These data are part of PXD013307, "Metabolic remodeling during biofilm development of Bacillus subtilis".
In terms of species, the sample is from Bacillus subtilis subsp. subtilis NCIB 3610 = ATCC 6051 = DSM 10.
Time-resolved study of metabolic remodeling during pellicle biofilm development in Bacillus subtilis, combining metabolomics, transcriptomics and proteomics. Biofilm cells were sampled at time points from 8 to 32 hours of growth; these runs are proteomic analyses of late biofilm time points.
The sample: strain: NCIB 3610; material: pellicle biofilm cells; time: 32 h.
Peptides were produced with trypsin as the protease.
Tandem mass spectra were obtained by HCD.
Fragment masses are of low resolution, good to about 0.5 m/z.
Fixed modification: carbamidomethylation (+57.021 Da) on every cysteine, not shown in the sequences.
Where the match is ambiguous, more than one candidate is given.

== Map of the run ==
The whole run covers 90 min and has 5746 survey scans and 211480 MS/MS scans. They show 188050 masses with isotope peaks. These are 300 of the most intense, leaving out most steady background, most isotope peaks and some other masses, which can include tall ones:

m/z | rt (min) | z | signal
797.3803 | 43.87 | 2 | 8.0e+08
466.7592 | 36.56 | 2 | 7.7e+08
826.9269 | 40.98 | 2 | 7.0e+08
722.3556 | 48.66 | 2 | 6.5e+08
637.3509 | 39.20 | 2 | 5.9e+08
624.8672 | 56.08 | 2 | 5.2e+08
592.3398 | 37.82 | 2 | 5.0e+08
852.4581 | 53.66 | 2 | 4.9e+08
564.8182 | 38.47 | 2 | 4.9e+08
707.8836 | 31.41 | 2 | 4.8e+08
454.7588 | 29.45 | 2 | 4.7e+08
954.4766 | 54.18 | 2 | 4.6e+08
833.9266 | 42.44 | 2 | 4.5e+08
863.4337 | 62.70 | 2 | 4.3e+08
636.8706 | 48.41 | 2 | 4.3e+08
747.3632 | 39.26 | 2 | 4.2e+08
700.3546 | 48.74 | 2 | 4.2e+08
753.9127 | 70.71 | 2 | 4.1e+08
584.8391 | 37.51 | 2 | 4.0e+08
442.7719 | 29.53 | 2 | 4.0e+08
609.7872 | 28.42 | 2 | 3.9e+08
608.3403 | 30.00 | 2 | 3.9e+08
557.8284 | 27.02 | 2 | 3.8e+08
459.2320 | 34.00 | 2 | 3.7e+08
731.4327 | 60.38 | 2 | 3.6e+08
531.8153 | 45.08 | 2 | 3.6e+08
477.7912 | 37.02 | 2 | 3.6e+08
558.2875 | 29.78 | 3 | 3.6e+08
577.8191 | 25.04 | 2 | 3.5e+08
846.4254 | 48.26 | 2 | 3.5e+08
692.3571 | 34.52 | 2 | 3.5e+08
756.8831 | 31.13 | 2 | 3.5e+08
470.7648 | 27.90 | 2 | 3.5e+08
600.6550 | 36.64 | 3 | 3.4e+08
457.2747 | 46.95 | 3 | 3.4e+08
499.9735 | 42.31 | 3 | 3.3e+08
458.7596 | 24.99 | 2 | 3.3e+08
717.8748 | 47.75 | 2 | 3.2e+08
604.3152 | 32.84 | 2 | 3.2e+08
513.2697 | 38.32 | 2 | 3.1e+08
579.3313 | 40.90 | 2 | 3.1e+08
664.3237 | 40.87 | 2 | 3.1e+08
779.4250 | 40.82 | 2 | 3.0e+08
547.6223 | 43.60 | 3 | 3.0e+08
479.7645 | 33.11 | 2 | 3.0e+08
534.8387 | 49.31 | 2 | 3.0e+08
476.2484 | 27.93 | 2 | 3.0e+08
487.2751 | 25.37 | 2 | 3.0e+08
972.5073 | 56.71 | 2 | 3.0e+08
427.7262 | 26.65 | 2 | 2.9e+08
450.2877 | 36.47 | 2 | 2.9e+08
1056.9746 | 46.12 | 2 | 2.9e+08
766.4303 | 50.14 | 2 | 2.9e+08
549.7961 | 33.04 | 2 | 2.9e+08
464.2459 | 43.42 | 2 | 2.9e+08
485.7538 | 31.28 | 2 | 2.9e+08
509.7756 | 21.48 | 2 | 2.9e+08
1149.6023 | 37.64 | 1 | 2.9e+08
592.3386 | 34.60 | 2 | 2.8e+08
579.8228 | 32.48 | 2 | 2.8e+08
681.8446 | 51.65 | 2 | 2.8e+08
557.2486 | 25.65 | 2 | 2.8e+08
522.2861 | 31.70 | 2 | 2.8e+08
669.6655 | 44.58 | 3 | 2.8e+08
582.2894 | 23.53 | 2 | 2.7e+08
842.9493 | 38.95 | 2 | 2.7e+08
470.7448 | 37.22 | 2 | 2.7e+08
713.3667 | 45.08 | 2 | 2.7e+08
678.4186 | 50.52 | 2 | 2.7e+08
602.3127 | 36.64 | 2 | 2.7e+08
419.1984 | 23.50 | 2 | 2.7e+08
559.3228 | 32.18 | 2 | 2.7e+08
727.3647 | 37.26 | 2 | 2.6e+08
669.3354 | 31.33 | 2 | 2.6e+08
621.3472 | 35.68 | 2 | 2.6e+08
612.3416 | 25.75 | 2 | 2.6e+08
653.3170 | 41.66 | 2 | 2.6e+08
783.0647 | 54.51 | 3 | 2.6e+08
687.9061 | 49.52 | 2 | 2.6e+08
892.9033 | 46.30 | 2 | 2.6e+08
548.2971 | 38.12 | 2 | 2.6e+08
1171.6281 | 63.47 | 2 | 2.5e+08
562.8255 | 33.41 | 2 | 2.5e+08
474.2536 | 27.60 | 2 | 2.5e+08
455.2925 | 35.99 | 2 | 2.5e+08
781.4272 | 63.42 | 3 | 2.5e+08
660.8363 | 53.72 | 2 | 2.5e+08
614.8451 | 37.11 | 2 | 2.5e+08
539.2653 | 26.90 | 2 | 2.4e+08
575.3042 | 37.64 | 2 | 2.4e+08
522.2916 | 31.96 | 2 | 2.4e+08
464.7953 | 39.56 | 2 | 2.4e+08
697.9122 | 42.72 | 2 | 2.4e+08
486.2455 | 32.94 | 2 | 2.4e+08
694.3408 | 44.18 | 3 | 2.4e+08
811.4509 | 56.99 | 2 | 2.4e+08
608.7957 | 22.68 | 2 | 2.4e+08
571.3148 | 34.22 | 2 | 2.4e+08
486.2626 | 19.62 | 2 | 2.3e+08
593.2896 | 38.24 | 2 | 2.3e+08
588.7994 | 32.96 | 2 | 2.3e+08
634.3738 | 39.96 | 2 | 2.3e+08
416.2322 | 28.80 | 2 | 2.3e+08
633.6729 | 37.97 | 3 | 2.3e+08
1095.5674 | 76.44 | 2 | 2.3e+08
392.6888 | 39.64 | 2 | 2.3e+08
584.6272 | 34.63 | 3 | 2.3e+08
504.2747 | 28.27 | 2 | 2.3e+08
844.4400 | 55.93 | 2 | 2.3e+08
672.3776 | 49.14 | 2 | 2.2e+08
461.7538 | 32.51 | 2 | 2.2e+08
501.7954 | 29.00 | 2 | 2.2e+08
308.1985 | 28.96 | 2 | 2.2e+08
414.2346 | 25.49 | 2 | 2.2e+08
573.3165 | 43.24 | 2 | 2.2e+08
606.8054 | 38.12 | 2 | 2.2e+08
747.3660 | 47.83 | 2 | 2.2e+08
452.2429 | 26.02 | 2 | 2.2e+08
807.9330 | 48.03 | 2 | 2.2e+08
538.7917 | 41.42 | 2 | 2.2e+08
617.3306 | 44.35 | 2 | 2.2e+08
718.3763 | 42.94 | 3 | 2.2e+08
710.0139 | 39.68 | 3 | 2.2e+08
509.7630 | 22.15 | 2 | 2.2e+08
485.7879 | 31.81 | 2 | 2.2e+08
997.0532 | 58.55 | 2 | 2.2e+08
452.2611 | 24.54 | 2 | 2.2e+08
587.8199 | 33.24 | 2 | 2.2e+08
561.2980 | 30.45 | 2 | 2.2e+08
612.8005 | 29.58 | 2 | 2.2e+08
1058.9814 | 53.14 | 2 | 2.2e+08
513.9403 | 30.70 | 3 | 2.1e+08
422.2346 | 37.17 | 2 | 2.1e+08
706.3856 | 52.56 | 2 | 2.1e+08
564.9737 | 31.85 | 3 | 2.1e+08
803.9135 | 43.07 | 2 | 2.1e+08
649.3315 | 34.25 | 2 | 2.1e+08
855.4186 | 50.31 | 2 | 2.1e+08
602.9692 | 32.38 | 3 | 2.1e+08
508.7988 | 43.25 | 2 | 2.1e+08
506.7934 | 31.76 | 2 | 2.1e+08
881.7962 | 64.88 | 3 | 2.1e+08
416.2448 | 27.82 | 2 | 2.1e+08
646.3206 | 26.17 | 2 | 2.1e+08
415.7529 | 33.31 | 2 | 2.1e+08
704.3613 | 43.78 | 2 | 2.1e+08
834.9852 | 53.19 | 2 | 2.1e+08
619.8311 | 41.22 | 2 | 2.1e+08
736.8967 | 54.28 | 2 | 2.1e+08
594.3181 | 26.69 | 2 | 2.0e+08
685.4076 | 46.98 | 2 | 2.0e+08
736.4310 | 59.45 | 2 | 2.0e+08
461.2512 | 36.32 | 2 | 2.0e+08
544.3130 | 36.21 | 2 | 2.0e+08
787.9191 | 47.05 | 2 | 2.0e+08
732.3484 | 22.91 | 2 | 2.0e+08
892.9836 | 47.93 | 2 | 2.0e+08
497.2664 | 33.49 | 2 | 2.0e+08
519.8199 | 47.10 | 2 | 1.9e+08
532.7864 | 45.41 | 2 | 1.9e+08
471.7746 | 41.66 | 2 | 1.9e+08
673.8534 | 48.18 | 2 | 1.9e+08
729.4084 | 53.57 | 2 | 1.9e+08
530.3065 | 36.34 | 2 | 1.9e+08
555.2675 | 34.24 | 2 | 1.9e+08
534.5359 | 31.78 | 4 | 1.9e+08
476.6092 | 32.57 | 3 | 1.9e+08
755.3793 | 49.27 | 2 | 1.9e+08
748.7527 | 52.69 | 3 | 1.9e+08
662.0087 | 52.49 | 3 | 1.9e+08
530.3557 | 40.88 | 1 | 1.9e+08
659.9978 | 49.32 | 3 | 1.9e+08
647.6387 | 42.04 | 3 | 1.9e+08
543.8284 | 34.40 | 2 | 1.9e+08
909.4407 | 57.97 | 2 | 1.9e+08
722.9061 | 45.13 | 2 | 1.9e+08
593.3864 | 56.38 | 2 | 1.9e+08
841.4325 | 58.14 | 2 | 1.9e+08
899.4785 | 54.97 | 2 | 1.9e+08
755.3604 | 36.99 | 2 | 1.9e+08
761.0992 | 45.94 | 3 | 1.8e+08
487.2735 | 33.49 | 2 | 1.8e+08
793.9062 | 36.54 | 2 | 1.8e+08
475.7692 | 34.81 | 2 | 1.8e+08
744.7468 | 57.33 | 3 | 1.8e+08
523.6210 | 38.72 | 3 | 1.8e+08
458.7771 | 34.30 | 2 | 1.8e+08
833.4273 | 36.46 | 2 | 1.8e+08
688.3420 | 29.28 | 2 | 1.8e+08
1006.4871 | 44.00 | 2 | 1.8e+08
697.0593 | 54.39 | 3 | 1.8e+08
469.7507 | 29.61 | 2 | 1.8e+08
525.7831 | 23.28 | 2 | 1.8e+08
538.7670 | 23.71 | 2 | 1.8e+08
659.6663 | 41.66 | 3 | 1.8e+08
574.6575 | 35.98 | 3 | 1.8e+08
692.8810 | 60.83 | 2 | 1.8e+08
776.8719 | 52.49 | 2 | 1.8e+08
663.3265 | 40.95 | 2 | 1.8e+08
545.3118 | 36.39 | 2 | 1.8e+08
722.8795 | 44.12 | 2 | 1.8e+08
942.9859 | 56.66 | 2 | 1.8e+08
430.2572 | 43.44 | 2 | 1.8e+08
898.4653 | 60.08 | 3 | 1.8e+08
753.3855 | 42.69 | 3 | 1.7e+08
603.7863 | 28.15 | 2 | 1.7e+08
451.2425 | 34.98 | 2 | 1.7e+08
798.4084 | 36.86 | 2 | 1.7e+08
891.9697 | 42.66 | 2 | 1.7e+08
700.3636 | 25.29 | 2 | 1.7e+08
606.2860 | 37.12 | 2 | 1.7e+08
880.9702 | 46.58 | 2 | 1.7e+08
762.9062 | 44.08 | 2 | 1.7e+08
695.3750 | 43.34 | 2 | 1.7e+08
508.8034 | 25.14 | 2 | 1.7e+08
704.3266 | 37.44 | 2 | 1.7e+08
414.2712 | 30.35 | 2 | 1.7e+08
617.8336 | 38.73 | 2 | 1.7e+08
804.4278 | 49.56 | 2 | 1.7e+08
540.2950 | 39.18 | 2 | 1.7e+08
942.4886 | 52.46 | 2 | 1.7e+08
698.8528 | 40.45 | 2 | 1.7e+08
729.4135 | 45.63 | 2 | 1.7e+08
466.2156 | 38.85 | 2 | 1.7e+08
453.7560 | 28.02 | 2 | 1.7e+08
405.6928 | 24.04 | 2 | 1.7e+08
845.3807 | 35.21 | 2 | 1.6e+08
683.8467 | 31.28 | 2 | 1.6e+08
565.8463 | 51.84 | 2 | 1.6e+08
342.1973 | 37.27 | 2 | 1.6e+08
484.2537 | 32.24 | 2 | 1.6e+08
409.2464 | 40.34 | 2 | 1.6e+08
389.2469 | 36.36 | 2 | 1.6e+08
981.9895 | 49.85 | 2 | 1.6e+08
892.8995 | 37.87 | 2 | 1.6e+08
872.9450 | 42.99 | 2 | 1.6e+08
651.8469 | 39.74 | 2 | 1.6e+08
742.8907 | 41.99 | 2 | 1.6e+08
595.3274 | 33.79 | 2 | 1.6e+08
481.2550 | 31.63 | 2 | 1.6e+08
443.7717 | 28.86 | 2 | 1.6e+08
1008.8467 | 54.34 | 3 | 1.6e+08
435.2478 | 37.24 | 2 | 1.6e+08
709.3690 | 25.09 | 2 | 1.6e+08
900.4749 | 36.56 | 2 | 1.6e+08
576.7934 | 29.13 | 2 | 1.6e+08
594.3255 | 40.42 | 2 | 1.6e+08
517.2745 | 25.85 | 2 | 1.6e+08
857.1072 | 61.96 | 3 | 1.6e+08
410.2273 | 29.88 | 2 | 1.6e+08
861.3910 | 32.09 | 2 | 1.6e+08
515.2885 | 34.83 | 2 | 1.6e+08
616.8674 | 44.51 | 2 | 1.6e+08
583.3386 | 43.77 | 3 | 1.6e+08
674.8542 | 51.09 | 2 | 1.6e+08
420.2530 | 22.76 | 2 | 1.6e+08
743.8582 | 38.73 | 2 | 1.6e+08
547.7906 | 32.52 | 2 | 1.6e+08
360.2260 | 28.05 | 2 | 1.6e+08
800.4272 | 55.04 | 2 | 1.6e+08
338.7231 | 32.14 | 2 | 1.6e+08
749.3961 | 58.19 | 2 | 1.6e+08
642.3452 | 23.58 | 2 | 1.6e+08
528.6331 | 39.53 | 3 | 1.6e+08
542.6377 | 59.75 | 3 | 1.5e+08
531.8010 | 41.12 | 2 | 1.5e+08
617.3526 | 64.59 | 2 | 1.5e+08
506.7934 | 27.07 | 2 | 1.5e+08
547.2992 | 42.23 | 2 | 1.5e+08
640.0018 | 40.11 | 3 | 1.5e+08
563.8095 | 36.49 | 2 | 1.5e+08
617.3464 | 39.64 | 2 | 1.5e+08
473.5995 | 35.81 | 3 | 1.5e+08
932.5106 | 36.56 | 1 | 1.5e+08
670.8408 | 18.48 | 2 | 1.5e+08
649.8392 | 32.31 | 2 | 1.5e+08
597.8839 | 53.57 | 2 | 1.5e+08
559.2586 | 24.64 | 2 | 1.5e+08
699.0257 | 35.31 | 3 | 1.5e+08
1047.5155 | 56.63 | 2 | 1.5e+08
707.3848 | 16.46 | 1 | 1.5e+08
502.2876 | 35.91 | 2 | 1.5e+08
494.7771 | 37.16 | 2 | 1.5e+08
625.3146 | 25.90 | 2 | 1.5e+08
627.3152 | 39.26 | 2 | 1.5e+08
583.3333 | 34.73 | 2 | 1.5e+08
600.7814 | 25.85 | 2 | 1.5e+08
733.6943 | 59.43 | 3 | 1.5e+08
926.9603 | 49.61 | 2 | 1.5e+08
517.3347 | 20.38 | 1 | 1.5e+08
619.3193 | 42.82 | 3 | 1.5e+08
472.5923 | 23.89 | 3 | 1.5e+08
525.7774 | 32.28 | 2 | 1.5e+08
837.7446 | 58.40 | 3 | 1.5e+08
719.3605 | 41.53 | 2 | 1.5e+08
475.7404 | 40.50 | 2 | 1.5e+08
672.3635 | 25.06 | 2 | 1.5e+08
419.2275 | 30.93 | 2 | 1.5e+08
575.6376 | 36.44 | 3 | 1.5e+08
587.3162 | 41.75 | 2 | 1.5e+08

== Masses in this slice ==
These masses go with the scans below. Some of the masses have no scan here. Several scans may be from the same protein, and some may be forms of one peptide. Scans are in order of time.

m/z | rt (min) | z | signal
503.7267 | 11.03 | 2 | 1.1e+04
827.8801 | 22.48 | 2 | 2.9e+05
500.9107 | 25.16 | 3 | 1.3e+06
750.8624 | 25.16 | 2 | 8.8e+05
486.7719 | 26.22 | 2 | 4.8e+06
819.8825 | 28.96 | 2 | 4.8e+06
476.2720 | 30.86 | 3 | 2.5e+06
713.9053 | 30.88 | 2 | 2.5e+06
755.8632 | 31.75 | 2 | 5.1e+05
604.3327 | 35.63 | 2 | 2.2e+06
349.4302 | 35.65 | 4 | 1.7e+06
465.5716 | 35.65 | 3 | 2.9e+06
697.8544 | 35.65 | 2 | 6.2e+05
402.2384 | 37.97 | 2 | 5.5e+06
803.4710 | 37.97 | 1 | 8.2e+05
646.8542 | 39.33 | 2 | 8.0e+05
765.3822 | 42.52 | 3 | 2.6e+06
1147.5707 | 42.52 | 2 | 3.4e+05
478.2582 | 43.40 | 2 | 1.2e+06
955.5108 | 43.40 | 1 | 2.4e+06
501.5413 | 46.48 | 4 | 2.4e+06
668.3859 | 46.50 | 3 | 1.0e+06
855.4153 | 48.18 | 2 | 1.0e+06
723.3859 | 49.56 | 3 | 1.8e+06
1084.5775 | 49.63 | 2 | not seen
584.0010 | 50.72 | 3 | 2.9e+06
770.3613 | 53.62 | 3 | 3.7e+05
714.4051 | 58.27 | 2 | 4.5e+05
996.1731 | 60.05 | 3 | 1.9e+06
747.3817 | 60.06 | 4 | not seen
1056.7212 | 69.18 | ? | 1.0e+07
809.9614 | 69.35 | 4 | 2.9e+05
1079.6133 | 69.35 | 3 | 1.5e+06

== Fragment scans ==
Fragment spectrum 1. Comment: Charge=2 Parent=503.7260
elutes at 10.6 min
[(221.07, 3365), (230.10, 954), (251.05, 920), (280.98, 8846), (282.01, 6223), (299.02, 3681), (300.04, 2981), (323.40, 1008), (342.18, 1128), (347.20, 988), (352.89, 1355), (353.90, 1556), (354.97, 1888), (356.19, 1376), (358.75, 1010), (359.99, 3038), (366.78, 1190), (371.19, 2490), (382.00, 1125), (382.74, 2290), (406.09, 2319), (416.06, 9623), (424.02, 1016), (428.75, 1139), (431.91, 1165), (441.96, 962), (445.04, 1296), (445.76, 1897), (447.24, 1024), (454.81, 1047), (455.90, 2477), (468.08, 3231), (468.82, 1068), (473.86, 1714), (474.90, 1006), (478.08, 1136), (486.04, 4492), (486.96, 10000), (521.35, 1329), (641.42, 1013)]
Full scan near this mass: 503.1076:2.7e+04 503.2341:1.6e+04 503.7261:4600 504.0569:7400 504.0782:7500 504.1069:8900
Matches: no peptide assigned

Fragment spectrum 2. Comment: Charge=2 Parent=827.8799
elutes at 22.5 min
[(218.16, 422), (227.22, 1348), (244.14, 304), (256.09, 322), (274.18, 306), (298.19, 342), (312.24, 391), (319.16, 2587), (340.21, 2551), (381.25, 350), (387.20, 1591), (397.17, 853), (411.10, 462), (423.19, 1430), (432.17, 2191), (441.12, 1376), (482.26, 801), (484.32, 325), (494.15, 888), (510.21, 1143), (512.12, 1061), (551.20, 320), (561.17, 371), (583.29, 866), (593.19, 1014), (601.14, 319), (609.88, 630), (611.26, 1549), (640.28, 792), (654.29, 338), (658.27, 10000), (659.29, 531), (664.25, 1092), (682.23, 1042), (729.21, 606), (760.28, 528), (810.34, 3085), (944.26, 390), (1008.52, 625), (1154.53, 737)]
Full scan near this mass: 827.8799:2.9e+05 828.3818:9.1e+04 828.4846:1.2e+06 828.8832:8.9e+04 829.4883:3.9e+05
Matches:
  ADSYPITM[Oxidation]SGGQQQR | good
Source protein: Probable amino-acid import ATP-binding protein YxeO (yxeO, P54954)
Assigned peaks: 256.09: b3-H2O, 274.18: b3, 561.17: y10(2+), 609.88: y11(2+), 760.28: y7, 1008.52: y9

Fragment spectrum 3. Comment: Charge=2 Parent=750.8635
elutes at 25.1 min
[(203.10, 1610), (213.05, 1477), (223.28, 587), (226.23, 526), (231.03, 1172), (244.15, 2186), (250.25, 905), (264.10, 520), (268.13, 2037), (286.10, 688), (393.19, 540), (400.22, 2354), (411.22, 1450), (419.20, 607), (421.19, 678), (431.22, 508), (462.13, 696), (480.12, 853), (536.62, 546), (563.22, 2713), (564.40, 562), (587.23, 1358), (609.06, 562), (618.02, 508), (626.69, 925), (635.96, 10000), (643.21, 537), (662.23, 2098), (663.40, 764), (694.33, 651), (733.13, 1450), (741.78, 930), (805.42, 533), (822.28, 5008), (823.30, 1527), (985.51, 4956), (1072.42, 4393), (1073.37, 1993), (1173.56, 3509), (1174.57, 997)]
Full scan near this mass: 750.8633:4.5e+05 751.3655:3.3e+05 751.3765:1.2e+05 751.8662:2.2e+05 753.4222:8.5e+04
Matches:
  ETPTSYCVYRPK | firm
Source protein: 6-carboxy-5,6,7,8-tetrahydropterin synthase (queD, O31676)
Assigned peaks: 203.10: a2, 213.05: b2-H2O, 226.23: y2-H2O, 231.03: b2, 244.15: y2, 400.22: y3, 411.22: b4-H2O, 536.62: y8(2+), 563.22: y4, 564.40: y4 iso1, 587.23: y9(2+), 635.96: y10(2+), 662.23: y5 or b6-NH3, 741.78: precursor-H2O(2+), 805.42: y6-NH3, 822.28: y6, 823.30: y6 iso1, 985.51: y7, 1072.42: y8, 1073.37: y8 iso1, 1173.56: y9, 1174.57: y9 iso1

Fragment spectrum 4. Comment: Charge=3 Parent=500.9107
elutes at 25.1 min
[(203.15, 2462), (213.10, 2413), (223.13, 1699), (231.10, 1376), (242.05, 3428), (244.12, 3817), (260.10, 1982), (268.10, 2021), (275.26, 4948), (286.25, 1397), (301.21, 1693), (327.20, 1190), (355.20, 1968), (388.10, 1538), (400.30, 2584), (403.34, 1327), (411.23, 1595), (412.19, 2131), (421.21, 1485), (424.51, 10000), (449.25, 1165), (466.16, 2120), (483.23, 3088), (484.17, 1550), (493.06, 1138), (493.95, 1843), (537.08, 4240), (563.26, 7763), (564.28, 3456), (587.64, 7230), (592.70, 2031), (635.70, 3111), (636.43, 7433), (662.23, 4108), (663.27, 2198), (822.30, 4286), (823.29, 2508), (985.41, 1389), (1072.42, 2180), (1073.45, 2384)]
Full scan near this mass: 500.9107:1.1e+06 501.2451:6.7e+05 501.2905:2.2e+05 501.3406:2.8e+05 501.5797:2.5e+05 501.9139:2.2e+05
Same neutral mass as scan 3, at another charge and at about the same time. Shared peaks include that scan's y3, y4, y6, y7, y8, y8(2+), y9(2+) and y10(2+).
Matches:
  ETPTSYCVYRPK | firm
Source protein: 6-carboxy-5,6,7,8-tetrahydropterin synthase (queD, O31676)
Assigned peaks: 213.10: b2-H2O, 231.10: b2, 244.12: y2, 400.30: y3, 411.23: b7-H2O(2+) or b4-H2O, 412.19: y6(2+), 424.51: y10(3+), 493.06: y7(2+), 537.08: y8(2+), 563.26: y4, 564.28: y4 iso1, 587.64: y9(2+), 635.70: y10(2+), 662.23: y5, 663.27: y5 iso1, 822.30: y6, 823.29: y6 iso1, 985.41: y7, 1072.42: y8

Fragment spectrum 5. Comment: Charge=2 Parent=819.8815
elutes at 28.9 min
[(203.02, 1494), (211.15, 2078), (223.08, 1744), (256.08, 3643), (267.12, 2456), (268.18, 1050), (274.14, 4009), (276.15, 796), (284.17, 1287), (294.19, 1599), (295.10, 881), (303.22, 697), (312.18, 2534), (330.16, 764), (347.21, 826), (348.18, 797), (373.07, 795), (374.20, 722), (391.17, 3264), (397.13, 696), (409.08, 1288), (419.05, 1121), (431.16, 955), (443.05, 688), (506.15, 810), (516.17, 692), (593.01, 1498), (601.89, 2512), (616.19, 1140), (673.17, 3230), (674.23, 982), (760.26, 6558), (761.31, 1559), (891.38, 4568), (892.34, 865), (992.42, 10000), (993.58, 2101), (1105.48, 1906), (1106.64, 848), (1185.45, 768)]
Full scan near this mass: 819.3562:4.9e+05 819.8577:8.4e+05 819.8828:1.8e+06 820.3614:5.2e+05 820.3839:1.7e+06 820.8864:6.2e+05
Relative to scan 2, this peptide measures about 16.00 Da lighter. Shared peaks include scan 2's b3 and y7. Shifted by that mass, divided by the ion's charge: scan 2's y9 to 992.42, y11(2+) to 601.89.
Matches:
  ADSYPITMSGGQQQR | firm
Source protein: Probable amino-acid import ATP-binding protein YxeO (yxeO, P54954)
Assigned peaks: 256.08: b3-H2O, 274.14: b3, 303.22: y2, 409.08: a4, 419.05: b4-H2O, 431.16: y3, 506.15: a5, 516.17: b5-H2O, 601.89: y11(2+), 616.19: y5, 673.17: y6, 674.23: y6 iso1, 760.26: y7, 761.31: y7 iso1, 891.38: y8, 892.34: y8 iso1, 992.42: y9, 993.58: y9 iso1, 1105.48: y10, 1106.64: y10 iso1, 1185.45: y11-NH3

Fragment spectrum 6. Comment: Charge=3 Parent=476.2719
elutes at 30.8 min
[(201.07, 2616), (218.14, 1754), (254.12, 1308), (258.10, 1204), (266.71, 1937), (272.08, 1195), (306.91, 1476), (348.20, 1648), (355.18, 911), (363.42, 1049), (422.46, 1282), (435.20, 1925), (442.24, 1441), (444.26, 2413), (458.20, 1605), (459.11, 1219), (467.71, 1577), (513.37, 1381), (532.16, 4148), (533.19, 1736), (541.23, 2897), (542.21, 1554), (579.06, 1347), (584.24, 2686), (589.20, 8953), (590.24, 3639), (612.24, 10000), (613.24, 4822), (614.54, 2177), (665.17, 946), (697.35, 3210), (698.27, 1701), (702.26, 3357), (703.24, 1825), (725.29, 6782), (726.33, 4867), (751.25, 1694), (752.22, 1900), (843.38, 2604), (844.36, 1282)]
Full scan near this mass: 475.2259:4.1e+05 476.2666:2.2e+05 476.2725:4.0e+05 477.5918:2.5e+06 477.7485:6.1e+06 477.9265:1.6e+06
Matches:
  RGEVVAIIGPSGSGK | firm
Source protein: Probable amino-acid import ATP-binding protein YxeO (yxeO, P54954)
Assigned peaks: 218.14: y5(2+), 266.71: y6(2+), 348.20: y4, 363.42: b7(2+), 435.20: y5, 442.24: b4, 532.16: y6, 533.19: y6 iso1, 541.23: b5, 584.24: a6, 589.20: y7, 590.24: y7 iso1, 612.24: b6 or b13(2+), 702.26: y8, 703.24: y8 iso1, 725.29: b7

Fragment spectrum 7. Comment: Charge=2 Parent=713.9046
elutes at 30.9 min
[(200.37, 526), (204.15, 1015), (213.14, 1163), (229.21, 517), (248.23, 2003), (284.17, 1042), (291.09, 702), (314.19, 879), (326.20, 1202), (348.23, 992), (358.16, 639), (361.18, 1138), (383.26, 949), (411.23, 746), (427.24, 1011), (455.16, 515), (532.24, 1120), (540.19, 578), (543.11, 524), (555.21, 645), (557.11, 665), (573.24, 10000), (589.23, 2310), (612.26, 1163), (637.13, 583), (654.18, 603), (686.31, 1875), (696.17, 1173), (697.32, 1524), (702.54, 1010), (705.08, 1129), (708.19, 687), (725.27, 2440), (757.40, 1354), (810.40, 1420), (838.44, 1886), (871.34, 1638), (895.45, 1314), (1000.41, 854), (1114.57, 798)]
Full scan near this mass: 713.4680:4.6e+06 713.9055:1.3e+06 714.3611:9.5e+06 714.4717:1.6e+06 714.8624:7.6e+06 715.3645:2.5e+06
The same neutral mass as scan 6, at another charge and at about the same time. Shared peaks include scan 6's b7, y4, y6 and y7.
Matches:
  RGEVVAIIGPSGSGK | firm
Source protein: Probable amino-acid import ATP-binding protein YxeO (yxeO, P54954)
Assigned peaks: 204.15: y2, 291.09: y3, 326.20: b3-NH3, 348.23: y4, 532.24: y6, 540.19: b11(2+), 589.23: y7, 612.26: b6, 705.08: precursor-H2O(2+), 725.27: b7, 838.44: b8, 895.45: b9

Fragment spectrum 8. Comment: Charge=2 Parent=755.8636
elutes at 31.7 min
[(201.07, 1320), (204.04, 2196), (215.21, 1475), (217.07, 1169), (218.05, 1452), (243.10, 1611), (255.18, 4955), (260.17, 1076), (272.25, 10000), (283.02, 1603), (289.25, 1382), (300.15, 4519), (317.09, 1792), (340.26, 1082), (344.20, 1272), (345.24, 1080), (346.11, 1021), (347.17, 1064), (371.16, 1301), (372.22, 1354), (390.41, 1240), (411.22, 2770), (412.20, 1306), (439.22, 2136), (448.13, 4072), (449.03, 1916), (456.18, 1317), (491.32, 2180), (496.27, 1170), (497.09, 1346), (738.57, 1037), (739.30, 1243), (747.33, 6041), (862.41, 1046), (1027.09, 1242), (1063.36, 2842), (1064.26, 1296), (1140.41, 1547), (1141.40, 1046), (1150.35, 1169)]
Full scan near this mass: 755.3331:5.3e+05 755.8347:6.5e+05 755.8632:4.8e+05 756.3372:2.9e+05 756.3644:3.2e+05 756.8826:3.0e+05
Matches:
  WLADYDQQTTAAK | firm
Source protein: HTH-type transcriptional activator Btr (btr, P40408)
Assigned peaks: 201.07: y2-NH3, 218.05: y2, 272.25: a2, 289.25: y3, 300.15: b2, 371.16: b3, 372.22: y4-H2O, 390.41: y4, 491.32: y5, 747.33: y7, 862.41: y8, 1140.41: y10, 1141.40: y10 iso1

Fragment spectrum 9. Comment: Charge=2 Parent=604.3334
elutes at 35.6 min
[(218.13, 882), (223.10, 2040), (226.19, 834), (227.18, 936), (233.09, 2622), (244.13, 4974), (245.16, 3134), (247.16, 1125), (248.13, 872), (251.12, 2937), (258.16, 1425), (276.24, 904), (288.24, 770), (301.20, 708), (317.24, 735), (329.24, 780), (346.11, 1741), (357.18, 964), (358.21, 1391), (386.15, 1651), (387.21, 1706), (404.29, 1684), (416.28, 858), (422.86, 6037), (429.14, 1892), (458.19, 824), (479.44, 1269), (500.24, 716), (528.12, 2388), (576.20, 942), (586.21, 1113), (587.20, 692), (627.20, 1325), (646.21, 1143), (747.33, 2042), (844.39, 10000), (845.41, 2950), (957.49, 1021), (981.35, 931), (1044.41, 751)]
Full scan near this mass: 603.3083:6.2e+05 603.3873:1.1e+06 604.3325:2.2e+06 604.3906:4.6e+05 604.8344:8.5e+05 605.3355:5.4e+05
Matches:
  YSLPTTEVVAK | firm
Source protein: 6-carboxy-5,6,7,8-tetrahydropterin synthase (queD, O31676)
Assigned peaks: 218.13: y2, 223.10: a2, 233.09: b2-H2O, 251.12: b2, 317.24: y3, 346.11: b3-H2O, 416.28: y4, 422.86: y8(2+), 479.44: y9(2+), 646.21: y6, 747.33: y7, 844.39: y8, 845.41: y8 iso1, 957.49: y9

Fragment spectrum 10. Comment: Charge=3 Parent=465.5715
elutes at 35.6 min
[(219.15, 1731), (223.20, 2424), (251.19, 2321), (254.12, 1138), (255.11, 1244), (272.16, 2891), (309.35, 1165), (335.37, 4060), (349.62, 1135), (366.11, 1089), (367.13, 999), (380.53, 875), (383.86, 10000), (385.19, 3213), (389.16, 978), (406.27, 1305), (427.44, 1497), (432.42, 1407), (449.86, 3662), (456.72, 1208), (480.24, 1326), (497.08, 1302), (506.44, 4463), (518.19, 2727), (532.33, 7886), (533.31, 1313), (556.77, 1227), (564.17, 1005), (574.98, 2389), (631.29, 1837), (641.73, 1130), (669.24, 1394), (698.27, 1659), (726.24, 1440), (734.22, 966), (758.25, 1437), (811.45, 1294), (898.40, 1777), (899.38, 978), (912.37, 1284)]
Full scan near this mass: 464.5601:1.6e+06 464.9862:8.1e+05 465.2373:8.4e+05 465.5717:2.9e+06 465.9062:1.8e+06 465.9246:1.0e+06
Matches:
  DMHISAAHFIPR | firm
Source protein: 6-carboxy-5,6,7,8-tetrahydropterin synthase (queD, O31676)
Assigned peaks: 254.12: y2-H2O, 255.11: y2-NH3, 272.16: y2, 335.37: y5(2+), 366.11: b3-H2O, 383.86: y10(3+) or b3, 385.19: y3, 406.27: y7(2+), 427.44: y11(3+), 432.42: b8(2+), 449.86: y8(2+), 497.08: b4, 506.44: y9(2+), 532.33: y4, 533.31: y4 iso1, 574.98: y10(2+), 669.24: y5, 726.24: b7, 811.45: y7, 898.40: y8, 899.38: y8 iso1

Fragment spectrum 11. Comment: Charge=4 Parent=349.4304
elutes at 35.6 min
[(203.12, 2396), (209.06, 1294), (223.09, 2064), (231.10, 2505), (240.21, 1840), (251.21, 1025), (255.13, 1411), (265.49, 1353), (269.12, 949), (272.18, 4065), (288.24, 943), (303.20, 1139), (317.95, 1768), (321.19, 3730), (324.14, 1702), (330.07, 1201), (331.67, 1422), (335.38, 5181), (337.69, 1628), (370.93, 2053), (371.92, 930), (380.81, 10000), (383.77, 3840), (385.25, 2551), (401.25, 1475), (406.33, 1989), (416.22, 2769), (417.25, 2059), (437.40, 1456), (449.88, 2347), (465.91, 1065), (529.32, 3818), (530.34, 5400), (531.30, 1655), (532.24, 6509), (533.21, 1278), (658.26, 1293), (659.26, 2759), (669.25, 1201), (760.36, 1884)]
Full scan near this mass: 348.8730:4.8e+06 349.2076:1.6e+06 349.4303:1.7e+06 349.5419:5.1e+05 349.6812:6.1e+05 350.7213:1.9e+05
The same neutral mass as scan 10, in a different charge state and at about the same time. The peaks in common include scan 10's y2, y3, y4, y5, y5(2+), y7(2+) and y8(2+).
Matches:
  DMHISAAHFIPR | firm
Source protein: 6-carboxy-5,6,7,8-tetrahydropterin synthase (queD, O31676)
Assigned peaks: 255.13: y2-NH3, 272.18: y2, 335.38: y5(2+), 370.93: y6(2+), 383.77: y10(3+), 385.25: y3, 406.33: y7(2+), 449.88: y8(2+), 532.24: y4, 533.21: y4 iso1, 669.25: y5

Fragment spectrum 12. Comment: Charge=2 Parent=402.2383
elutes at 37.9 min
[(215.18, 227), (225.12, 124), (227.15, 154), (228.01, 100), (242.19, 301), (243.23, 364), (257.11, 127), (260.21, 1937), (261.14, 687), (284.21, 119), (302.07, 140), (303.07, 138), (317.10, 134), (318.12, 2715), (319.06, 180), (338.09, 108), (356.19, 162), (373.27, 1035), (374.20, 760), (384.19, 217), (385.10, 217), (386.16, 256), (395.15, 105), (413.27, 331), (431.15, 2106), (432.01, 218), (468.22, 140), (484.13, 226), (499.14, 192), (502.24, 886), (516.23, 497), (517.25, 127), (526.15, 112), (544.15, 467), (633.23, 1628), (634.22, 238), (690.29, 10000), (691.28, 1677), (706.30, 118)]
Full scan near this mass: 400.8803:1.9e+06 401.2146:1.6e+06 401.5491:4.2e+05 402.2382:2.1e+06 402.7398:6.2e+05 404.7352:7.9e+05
Matches:
  IGMEILK | firm
Source protein: Probable amino-acid import ATP-binding protein YxeO (yxeO, P54954)
Assigned peaks: 242.19: y2-H2O, 260.21: y2, 373.27: y3, 413.27: b4-H2O, 431.15: b4, 432.01: b4 iso1, 484.13: y4-H2O, 502.24: y4, 516.23: a5, 544.15: b5, 633.23: y5, 634.22: y5 iso1, 690.29: y6, 691.28: y6 iso1

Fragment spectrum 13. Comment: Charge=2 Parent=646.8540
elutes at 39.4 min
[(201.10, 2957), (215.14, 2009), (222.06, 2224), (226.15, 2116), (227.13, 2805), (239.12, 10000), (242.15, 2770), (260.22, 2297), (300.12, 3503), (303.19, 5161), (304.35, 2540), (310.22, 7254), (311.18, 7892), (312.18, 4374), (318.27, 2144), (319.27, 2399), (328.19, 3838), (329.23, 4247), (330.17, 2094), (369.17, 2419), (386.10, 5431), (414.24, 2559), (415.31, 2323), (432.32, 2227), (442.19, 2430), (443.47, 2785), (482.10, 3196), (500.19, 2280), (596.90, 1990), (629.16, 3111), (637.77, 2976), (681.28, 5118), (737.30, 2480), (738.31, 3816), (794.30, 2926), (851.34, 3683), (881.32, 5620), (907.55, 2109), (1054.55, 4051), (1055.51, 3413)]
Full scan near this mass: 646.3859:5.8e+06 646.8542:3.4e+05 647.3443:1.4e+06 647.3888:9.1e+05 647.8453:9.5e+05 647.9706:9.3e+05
Matches:
  THFLQTASFLK | firm
Source protein: HTH-type transcriptional activator Btr (btr, P40408)
Assigned peaks: 239.12: b2, 242.15: y2-H2O, 260.22: y2, 386.10: b3, 637.77: precursor-H2O(2+), 794.30: y7, 907.55: y8, 1054.55: y9, 1055.51: y9 iso1

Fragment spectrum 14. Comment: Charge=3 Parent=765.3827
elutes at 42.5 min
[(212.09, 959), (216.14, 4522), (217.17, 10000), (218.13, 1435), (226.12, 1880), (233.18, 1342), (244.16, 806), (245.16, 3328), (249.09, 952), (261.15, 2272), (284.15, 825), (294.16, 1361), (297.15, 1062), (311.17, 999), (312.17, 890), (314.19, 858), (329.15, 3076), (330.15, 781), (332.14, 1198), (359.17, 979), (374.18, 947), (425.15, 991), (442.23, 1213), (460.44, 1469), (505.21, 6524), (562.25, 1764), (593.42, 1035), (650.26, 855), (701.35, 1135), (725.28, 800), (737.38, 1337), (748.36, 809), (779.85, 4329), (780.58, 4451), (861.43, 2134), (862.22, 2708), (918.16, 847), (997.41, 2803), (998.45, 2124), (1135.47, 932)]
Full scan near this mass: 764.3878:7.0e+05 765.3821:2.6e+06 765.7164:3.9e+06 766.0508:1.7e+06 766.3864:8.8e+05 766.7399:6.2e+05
Matches:
  MLSQIYPQAQHPYSFELNK | firm
Source protein: 6-carboxy-5,6,7,8-tetrahydropterin synthase (queD, O31676)
Assigned peaks: 217.17: a2, 244.16: y2-NH3, 245.16: b2, 261.15: y2, 314.19: b3-H2O, 332.14: b3, 374.18: y3, 442.23: b4-H2O, 650.26: y5, 737.38: y6, 779.85: y13(2+) or b13(2+), 861.43: y14(2+), 918.16: y15(2+), 997.41: y8, 998.45: y8 iso1

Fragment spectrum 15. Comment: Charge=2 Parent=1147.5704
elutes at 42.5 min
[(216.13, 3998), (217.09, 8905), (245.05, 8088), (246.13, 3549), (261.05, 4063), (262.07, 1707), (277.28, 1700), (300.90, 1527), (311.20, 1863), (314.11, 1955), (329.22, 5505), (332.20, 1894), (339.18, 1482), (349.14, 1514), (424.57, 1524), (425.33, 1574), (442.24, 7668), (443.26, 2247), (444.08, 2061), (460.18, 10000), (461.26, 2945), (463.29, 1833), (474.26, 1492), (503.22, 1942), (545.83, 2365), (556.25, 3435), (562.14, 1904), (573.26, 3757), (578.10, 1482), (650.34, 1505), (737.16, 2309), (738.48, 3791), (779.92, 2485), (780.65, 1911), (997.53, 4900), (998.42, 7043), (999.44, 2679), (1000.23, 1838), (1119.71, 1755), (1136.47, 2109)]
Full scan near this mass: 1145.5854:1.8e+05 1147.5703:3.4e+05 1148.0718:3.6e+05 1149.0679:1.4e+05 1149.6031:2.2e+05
Same neutral mass as scan 14, in a different charge state and at about the same time. The peaks in common include that scan's b2, b3, y2, y5 and y8.
Matches:
  MLSQIYPQAQHPYSFELNK | firm
Source protein: 6-carboxy-5,6,7,8-tetrahydropterin synthase (queD, O31676)
Assigned peaks: 217.09: a2, 245.05: b2, 261.05: y2, 314.11: b3-H2O, 332.20: b3, 442.24: b4-H2O, 443.26: b4-H2O iso1, 460.18: b4, 461.26: b4 iso1, 503.22: y4, 556.25: b5-NH3, 573.26: b5, 650.34: y5, 779.92: y13(2+), 997.53: y8

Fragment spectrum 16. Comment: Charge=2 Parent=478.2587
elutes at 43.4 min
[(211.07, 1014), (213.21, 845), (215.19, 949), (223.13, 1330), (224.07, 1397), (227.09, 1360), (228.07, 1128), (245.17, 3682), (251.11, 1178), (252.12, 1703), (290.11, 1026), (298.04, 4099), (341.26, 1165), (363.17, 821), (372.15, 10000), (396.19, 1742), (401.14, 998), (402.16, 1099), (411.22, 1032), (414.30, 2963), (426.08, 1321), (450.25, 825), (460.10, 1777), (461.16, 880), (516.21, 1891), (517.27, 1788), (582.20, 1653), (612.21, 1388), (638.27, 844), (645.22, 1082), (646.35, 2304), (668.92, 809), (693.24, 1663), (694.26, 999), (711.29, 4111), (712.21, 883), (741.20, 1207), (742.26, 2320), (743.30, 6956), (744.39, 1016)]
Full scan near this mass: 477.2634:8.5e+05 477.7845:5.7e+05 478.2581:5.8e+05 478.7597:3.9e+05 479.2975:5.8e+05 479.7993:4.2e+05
Matches:
  QVGEPAELI | good
Source protein: Probable amino-acid import ATP-binding protein YxeO (yxeO, P54954)
Assigned peaks: 211.07: b2-NH3, 228.07: b2, 245.17: y2, 396.19: b4-H2O, 582.20: b6, 693.24: b7-H2O, 711.29: b7, 712.21: b7 iso1

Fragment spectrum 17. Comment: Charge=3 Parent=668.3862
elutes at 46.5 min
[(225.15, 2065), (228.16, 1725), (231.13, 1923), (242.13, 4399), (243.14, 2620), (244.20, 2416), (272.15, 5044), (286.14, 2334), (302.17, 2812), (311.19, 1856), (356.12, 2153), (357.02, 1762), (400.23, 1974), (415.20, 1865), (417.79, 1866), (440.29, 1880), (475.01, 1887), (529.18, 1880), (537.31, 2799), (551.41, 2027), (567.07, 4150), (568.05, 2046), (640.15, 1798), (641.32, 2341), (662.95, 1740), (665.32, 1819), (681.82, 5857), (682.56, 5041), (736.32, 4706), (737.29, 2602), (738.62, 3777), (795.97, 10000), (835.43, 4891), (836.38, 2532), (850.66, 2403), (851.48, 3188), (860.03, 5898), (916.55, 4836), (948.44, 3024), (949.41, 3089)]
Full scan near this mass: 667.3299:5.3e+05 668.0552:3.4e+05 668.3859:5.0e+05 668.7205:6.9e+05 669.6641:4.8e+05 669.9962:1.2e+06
Matches:
  TALQNITEALIVAQHKPR | firm
Source protein: Probable amino-acid import ATP-binding protein YxeO (yxeO, P54954)
Assigned peaks: 272.15: y2, 286.14: b3, 400.23: y3, 475.01: y8(2+), 537.31: y4, 567.07: y10(2+), 641.32: b6, 665.32: y5, 681.82: y12(2+), 736.32: y6, 737.29: y6 iso1, 738.62: y13(2+), 835.43: y7, 836.38: y7 iso1, 850.66: y15-H2O(2+), 948.44: y8

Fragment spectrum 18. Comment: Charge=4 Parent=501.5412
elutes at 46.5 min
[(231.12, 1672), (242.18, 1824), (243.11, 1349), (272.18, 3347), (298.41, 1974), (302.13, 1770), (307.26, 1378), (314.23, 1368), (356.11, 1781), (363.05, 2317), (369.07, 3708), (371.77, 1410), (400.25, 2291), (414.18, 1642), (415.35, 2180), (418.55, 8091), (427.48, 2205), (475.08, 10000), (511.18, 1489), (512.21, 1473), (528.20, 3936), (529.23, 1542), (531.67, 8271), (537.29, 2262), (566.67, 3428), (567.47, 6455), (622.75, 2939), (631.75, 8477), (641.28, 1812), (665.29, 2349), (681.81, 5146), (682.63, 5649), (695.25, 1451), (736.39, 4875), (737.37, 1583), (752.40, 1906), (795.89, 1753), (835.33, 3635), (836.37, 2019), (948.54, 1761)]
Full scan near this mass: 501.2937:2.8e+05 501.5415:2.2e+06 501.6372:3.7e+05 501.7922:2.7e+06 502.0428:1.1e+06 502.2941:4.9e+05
The same neutral mass as scan 17, at another charge and at about the same time. The peaks in common include scan 17's y3, y4, y5, y6, y7, y8, y10(2+) and y12(2+).
Matches:
  TALQNITEALIVAQHKPR | firm
Source protein: Probable amino-acid import ATP-binding protein YxeO (yxeO, P54954)
Assigned peaks: 272.18: y2, 371.77: b7(2+), 400.25: y3, 414.18: b4, 511.18: b5-NH3, 528.20: b5 or b10(2+), 531.67: y9(2+), 537.29: y4, 566.67: y10(2+), 631.75: y11(2+), 641.28: b6, 665.29: y5, 681.81: y12(2+), 736.39: y6, 737.37: y6 iso1, 795.89: y14(2+), 835.33: y7, 836.37: y7 iso1, 948.54: y8

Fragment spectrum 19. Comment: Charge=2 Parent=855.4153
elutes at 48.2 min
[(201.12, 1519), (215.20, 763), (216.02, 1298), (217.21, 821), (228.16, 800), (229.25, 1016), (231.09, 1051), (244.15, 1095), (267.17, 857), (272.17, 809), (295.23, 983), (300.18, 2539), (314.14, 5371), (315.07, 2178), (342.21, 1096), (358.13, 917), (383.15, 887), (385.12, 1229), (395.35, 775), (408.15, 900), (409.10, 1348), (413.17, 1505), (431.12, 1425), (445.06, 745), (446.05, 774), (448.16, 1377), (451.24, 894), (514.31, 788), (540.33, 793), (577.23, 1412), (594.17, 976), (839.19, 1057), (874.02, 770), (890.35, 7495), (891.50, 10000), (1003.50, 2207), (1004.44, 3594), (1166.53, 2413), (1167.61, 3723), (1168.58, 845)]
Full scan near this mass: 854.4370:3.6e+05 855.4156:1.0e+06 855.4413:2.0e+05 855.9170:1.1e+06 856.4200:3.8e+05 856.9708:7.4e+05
Matches:
  IAEVMYLPSEESWR | firm
Source protein: HTH-type transcriptional activator Btr (btr, P40408)
Assigned peaks: 314.14: b3, 385.12: a4, 395.35: b4-H2O, 413.17: b4, 431.12: y3-NH3, 446.05: y7(2+), 448.16: y3, 577.23: y4, 890.35: y7, 1003.50: y8, 1004.44: b9, 1166.53: y9

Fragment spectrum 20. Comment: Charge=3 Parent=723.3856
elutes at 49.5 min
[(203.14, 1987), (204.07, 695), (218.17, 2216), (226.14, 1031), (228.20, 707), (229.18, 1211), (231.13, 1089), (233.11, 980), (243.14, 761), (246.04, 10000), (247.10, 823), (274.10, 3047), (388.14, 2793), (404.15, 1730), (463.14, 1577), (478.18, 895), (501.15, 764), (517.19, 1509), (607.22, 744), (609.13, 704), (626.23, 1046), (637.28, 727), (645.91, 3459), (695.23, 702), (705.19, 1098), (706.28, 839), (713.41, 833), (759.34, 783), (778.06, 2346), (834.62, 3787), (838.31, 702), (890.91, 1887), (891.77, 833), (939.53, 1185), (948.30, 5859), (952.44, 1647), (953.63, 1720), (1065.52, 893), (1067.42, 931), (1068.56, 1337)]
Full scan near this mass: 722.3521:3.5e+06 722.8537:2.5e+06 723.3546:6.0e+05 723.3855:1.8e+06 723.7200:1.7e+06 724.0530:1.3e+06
Matches:
  CLNLLERPDQGLIEIGEAK | firm
Source protein: Probable amino-acid import ATP-binding protein YxeO (yxeO, P54954)
Assigned peaks: 218.17: y2, 246.04: a2, 274.10: b2, 388.14: b3, 404.15: y4, 501.15: b4, 517.19: y5, 713.41: y13(2+), 759.34: y7, 778.06: y14(2+), 834.62: y15(2+), 890.91: y16(2+), 948.30: y17(2+)

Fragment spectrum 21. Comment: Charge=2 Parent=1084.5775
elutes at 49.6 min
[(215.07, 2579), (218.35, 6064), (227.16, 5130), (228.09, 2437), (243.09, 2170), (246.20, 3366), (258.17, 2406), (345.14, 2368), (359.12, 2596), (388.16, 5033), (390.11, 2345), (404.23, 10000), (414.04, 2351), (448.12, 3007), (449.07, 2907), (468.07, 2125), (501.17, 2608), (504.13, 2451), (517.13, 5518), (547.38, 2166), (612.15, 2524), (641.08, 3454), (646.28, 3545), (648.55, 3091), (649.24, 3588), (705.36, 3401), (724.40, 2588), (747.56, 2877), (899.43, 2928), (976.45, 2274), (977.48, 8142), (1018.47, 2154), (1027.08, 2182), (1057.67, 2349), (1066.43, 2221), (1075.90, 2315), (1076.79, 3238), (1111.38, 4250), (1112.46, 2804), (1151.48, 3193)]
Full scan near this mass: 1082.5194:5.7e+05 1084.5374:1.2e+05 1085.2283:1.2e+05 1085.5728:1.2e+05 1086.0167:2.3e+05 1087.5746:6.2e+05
The same neutral mass as scan 20, in a different charge state and at about the same time. The peaks in common include scan 20's b3, b4, y2, y4 and y5.
Matches:
  CLNLLERPDQGLIEIGEAK | firm
Source protein: Probable amino-acid import ATP-binding protein YxeO (yxeO, P54954)
Assigned peaks: 218.35: y2, 246.20: a2, 388.16: b3, 404.23: y4, 501.17: b4, 517.13: y5, 646.28: y6, 705.36: b12(2+), 899.43: b7, 1057.67: y10, 1111.38: b9, 1112.46: b9 iso1

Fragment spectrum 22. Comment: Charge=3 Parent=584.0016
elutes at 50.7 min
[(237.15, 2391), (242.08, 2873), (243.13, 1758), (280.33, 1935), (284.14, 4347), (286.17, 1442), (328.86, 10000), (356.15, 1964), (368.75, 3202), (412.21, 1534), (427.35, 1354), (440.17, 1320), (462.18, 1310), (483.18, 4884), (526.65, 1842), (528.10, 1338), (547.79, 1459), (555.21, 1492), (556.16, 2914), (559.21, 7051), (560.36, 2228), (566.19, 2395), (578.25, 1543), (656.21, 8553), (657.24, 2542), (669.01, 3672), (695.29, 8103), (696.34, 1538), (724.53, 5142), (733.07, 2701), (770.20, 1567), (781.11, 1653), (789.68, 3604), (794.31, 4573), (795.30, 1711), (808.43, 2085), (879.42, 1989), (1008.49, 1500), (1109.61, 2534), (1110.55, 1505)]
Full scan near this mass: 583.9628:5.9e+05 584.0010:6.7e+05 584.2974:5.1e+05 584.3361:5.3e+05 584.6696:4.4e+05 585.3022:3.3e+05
Relative to scan 18, this peptide measures about 253.15 Da lighter. Shifted by that mass, divided by the ion's charge: that scan's y4 to 284.14 (y2 here), y5 to 412.21 (y3 here), y6 to 483.18 (y4 here), y8 to 695.29 (y6 here), y10(2+) to 440.17 (y8(2+) here).
Matches:
  TALQNITEALIVAQHK | firm
Source protein: Probable amino-acid import ATP-binding protein YxeO (yxeO, P54954)
Assigned peaks: 242.08: y4(2+), 284.14: y2, 286.17: b3, 412.21: y3, 427.35: b8-H2O(2+), 440.17: y8(2+), 483.18: y4, 526.65: y14(3+), 528.10: b5 or b10(2+), 555.21: y10(2+), 578.25: precursor-H2O(3+), 669.01: y12(2+), 695.29: y6, 696.34: y6 iso1, 733.07: y13(2+), 789.68: y14(2+), 808.43: y7, 879.42: y8, 1008.49: y9, 1109.61: y10, 1110.55: y10 iso1

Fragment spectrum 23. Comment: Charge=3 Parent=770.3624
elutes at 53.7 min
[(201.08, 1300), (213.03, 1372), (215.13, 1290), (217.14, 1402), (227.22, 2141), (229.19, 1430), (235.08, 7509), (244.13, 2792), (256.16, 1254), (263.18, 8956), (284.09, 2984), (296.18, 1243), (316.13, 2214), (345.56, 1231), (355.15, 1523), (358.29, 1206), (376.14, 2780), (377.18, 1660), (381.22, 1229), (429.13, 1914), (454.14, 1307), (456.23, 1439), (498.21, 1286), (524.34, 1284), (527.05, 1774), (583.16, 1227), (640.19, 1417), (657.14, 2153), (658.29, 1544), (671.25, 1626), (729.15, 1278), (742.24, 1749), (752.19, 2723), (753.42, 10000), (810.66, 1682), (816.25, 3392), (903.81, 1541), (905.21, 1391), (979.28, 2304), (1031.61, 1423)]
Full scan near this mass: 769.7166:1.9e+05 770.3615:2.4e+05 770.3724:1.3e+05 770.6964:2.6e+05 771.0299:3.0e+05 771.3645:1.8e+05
Matches:
  VYLLSLDPWNEYSACGHER | firm
Source protein: HTH-type transcriptional activator Btr (btr, P40408)
Assigned peaks: 235.08: a2, 263.18: b2, 376.14: b3, 498.21: y4, 640.19: y5-H2O, 671.25: b6-H2O, 729.15: y6, 753.42: y12(2+), 810.66: y13(2+), 816.25: y7, 979.28: y8

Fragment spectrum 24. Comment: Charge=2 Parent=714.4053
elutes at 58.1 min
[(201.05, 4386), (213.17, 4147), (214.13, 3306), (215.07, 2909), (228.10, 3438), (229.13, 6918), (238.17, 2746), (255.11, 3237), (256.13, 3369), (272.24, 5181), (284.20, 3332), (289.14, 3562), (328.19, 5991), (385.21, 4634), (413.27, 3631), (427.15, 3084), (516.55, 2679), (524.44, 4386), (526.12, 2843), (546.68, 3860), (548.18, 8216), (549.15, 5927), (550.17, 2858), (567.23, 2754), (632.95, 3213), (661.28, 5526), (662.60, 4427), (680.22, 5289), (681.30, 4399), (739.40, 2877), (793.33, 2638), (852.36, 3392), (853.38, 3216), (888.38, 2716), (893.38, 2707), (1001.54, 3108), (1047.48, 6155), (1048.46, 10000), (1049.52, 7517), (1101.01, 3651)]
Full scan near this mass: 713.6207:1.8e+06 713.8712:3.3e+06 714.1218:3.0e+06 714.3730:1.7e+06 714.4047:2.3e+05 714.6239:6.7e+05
Matches:
  DLVVLDGIDLEVK | tentative
Source protein: Probable amino-acid import ATP-binding protein YxeO (yxeO, P54954), if the peptide is right
Assigned peaks: 201.05: a2, 228.10: y2-H2O, 229.13: b2, 328.19: b3, 427.15: b4, 888.38: y8, 1001.54: y9

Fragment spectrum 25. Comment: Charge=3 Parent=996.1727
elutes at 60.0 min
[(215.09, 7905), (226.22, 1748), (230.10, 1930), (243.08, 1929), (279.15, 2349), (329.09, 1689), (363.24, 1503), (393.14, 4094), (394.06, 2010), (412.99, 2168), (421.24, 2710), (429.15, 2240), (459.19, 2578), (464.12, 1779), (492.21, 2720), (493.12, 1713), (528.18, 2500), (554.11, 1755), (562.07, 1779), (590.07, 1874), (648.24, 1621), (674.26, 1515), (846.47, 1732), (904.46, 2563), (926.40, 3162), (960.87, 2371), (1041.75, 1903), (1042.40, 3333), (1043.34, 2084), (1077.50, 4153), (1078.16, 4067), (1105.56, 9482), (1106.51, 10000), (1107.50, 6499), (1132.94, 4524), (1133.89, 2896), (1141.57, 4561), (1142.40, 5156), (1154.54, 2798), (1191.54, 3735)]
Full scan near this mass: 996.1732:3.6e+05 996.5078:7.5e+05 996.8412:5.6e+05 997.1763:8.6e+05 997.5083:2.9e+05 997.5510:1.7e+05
Matches:
  TIYDNVQAYLDTLENKPTCVQVFVR | good
Source protein: 6-carboxy-5,6,7,8-tetrahydropterin synthase (queD, O31676)
Assigned peaks: 215.09: b2, 421.24: y3, 648.24: y5, 674.26: y11(2+), 1041.75: y17(2+), 1077.50: y18(2+), 1105.56: y9, 1141.57: y19(2+)

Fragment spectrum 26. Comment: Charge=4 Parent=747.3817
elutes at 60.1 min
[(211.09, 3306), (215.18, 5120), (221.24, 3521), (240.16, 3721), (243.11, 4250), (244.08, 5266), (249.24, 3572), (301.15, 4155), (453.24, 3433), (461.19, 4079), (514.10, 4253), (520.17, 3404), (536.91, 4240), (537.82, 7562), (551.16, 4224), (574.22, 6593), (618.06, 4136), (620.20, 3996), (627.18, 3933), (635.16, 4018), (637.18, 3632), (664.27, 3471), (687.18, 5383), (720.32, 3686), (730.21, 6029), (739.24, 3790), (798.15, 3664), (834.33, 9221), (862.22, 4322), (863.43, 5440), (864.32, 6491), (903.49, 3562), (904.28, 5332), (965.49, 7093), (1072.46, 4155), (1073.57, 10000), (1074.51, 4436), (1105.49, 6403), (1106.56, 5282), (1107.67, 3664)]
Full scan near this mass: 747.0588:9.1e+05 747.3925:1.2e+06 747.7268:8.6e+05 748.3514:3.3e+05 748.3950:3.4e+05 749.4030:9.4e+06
Matches:
  TIYDNVQAYLDTLENKPTCVQVFVR | good
Source protein: 6-carboxy-5,6,7,8-tetrahydropterin synthase (queD, O31676)
Assigned peaks: 215.18: b2, 520.17: y4, 739.24: y12(2+), 834.33: b7, 903.49: y15(2+), 1105.49: y9, 1106.56: y9 iso1

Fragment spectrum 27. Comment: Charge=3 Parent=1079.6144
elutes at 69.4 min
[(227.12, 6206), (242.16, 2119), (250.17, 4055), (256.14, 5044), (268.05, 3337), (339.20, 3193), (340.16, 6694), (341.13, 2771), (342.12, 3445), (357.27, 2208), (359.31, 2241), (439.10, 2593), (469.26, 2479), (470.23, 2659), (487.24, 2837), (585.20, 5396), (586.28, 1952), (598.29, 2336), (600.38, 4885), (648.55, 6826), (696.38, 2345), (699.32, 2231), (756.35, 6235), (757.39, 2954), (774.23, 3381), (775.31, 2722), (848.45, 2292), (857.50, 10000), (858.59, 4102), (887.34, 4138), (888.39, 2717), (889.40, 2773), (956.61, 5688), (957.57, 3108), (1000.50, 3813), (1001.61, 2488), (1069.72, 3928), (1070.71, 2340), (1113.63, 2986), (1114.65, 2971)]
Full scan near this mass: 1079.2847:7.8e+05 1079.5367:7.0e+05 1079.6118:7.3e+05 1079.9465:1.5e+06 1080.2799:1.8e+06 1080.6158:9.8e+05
Matches:
  ALAVNPHAILLDEPTSALDPELVTGVLQVIK | firm
Source protein: Probable amino-acid import ATP-binding protein YxeO (yxeO, P54954)
Assigned peaks: 242.16: y2-H2O, 256.14: b3, 359.31: y3, 469.26: b5, 470.23: y4-NH3, 487.24: y4, 600.38: y5, 648.55: y12(2+), 699.32: y6, 756.35: y7, 774.23: b8, 848.45: b17-H2O(2+), 857.50: y8, 858.59: y8 iso1, 887.34: b9, 888.39: b9 iso1, 956.61: y9, 957.57: y9 iso1, 1000.50: b10, 1001.61: b10 iso1, 1069.72: y10, 1070.71: y10 iso1, 1113.63: b11

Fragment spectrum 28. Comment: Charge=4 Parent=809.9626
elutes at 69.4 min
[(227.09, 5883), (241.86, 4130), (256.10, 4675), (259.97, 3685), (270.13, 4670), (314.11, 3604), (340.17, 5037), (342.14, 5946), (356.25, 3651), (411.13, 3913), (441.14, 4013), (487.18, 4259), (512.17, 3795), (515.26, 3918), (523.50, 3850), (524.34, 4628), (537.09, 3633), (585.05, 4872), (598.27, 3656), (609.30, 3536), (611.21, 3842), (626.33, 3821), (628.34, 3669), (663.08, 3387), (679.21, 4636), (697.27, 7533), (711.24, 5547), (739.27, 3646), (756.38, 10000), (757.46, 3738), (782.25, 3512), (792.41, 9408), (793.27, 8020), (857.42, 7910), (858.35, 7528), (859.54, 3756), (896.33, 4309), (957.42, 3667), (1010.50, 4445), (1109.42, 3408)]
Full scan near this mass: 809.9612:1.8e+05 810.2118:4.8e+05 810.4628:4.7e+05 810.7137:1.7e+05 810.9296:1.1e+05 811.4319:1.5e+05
Same neutral mass as scan 27, at another charge and at about the same time. The peaks in common include that scan's b3, y4, y7 and y8.
Matches:
  ALAVNPHAILLDEPTSALDPELVTGVLQVIK | tentative
Source protein: Probable amino-acid import ATP-binding protein YxeO (yxeO, P54954), if the peptide is right
Assigned peaks: 256.10: b3, 259.97: y2, 487.18: y4, 756.38: y7, 757.46: y7 iso1, 857.42: y8

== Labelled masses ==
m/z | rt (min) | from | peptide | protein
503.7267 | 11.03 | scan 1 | unlabelled | -
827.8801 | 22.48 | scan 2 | ADSYPITM[Oxidation]SGGQQQR | yxeO
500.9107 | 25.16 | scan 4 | ETPTSYCVYRPK | queD
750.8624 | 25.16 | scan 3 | ETPTSYCVYRPK | queD
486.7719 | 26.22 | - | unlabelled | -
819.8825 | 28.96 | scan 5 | ADSYPITMSGGQQQR | yxeO
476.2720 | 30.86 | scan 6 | RGEVVAIIGPSGSGK | yxeO
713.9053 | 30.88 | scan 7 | RGEVVAIIGPSGSGK | yxeO
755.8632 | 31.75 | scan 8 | WLADYDQQTTAAK | btr
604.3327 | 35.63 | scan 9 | YSLPTTEVVAK | queD
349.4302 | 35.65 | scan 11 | DMHISAAHFIPR | queD
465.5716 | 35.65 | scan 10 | DMHISAAHFIPR | queD
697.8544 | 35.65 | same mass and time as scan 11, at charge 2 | DMHISAAHFIPR | queD
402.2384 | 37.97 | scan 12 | IGMEILK | yxeO
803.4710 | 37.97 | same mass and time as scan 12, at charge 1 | IGMEILK | yxeO
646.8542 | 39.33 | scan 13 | THFLQTASFLK | btr
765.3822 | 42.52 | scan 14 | MLSQIYPQAQHPYSFELNK | queD
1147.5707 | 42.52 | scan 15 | MLSQIYPQAQHPYSFELNK | queD
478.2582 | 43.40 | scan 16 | QVGEPAELI | yxeO
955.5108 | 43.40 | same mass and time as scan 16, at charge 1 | QVGEPAELI | yxeO
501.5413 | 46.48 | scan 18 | TALQNITEALIVAQHKPR | yxeO
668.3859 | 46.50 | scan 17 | TALQNITEALIVAQHKPR | yxeO
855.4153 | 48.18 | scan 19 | IAEVMYLPSEESWR | btr
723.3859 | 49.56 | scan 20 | CLNLLERPDQGLIEIGEAK | yxeO
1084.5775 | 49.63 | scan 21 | CLNLLERPDQGLIEIGEAK | yxeO
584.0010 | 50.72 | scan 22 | TALQNITEALIVAQHK | yxeO
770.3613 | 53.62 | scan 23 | VYLLSLDPWNEYSACGHER | btr
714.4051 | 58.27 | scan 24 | DLVVLDGIDLEVK (only a guess) | yxeO, if the peptide is right
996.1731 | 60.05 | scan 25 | TIYDNVQAYLDTLENKPTCVQVFVR | queD
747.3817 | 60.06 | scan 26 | TIYDNVQAYLDTLENKPTCVQVFVR | queD
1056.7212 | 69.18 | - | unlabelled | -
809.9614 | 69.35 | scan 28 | ALAVNPHAILLDEPTSALDPELVTGVLQVIK (uncertain) | yxeO, if the peptide is right
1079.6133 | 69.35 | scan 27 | ALAVNPHAILLDEPTSALDPELVTGVLQVIK | yxeO

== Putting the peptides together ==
- Scans 2, 5, 6, 7, 12, 16, 17, 18, 20, 21, 22 and 27: 8 peptides of Probable amino-acid import ATP-binding protein YxeO (yxeO, P54954). These scans cover residues 26-40, 46-64, 96-113, 119-125, 133-147, 153-183 and 241-249 of its 249 residues. Scans 24 and 28 may belong here too.
- Scans 3, 4, 9, 10, 11, 14, 15, 25 and 26: 5 peptides of 6-carboxy-5,6,7,8-tetrahydropterin synthase (queD, O31676). These scans cover residues 1-31 and 93-140 of its 146 residues.
- Scans 8, 13, 19 and 23: 4 peptides of HTH-type transcriptional activator Btr (btr, P40408). These scans cover residues 353-377, 385-397 and 497-515 of its 529 residues.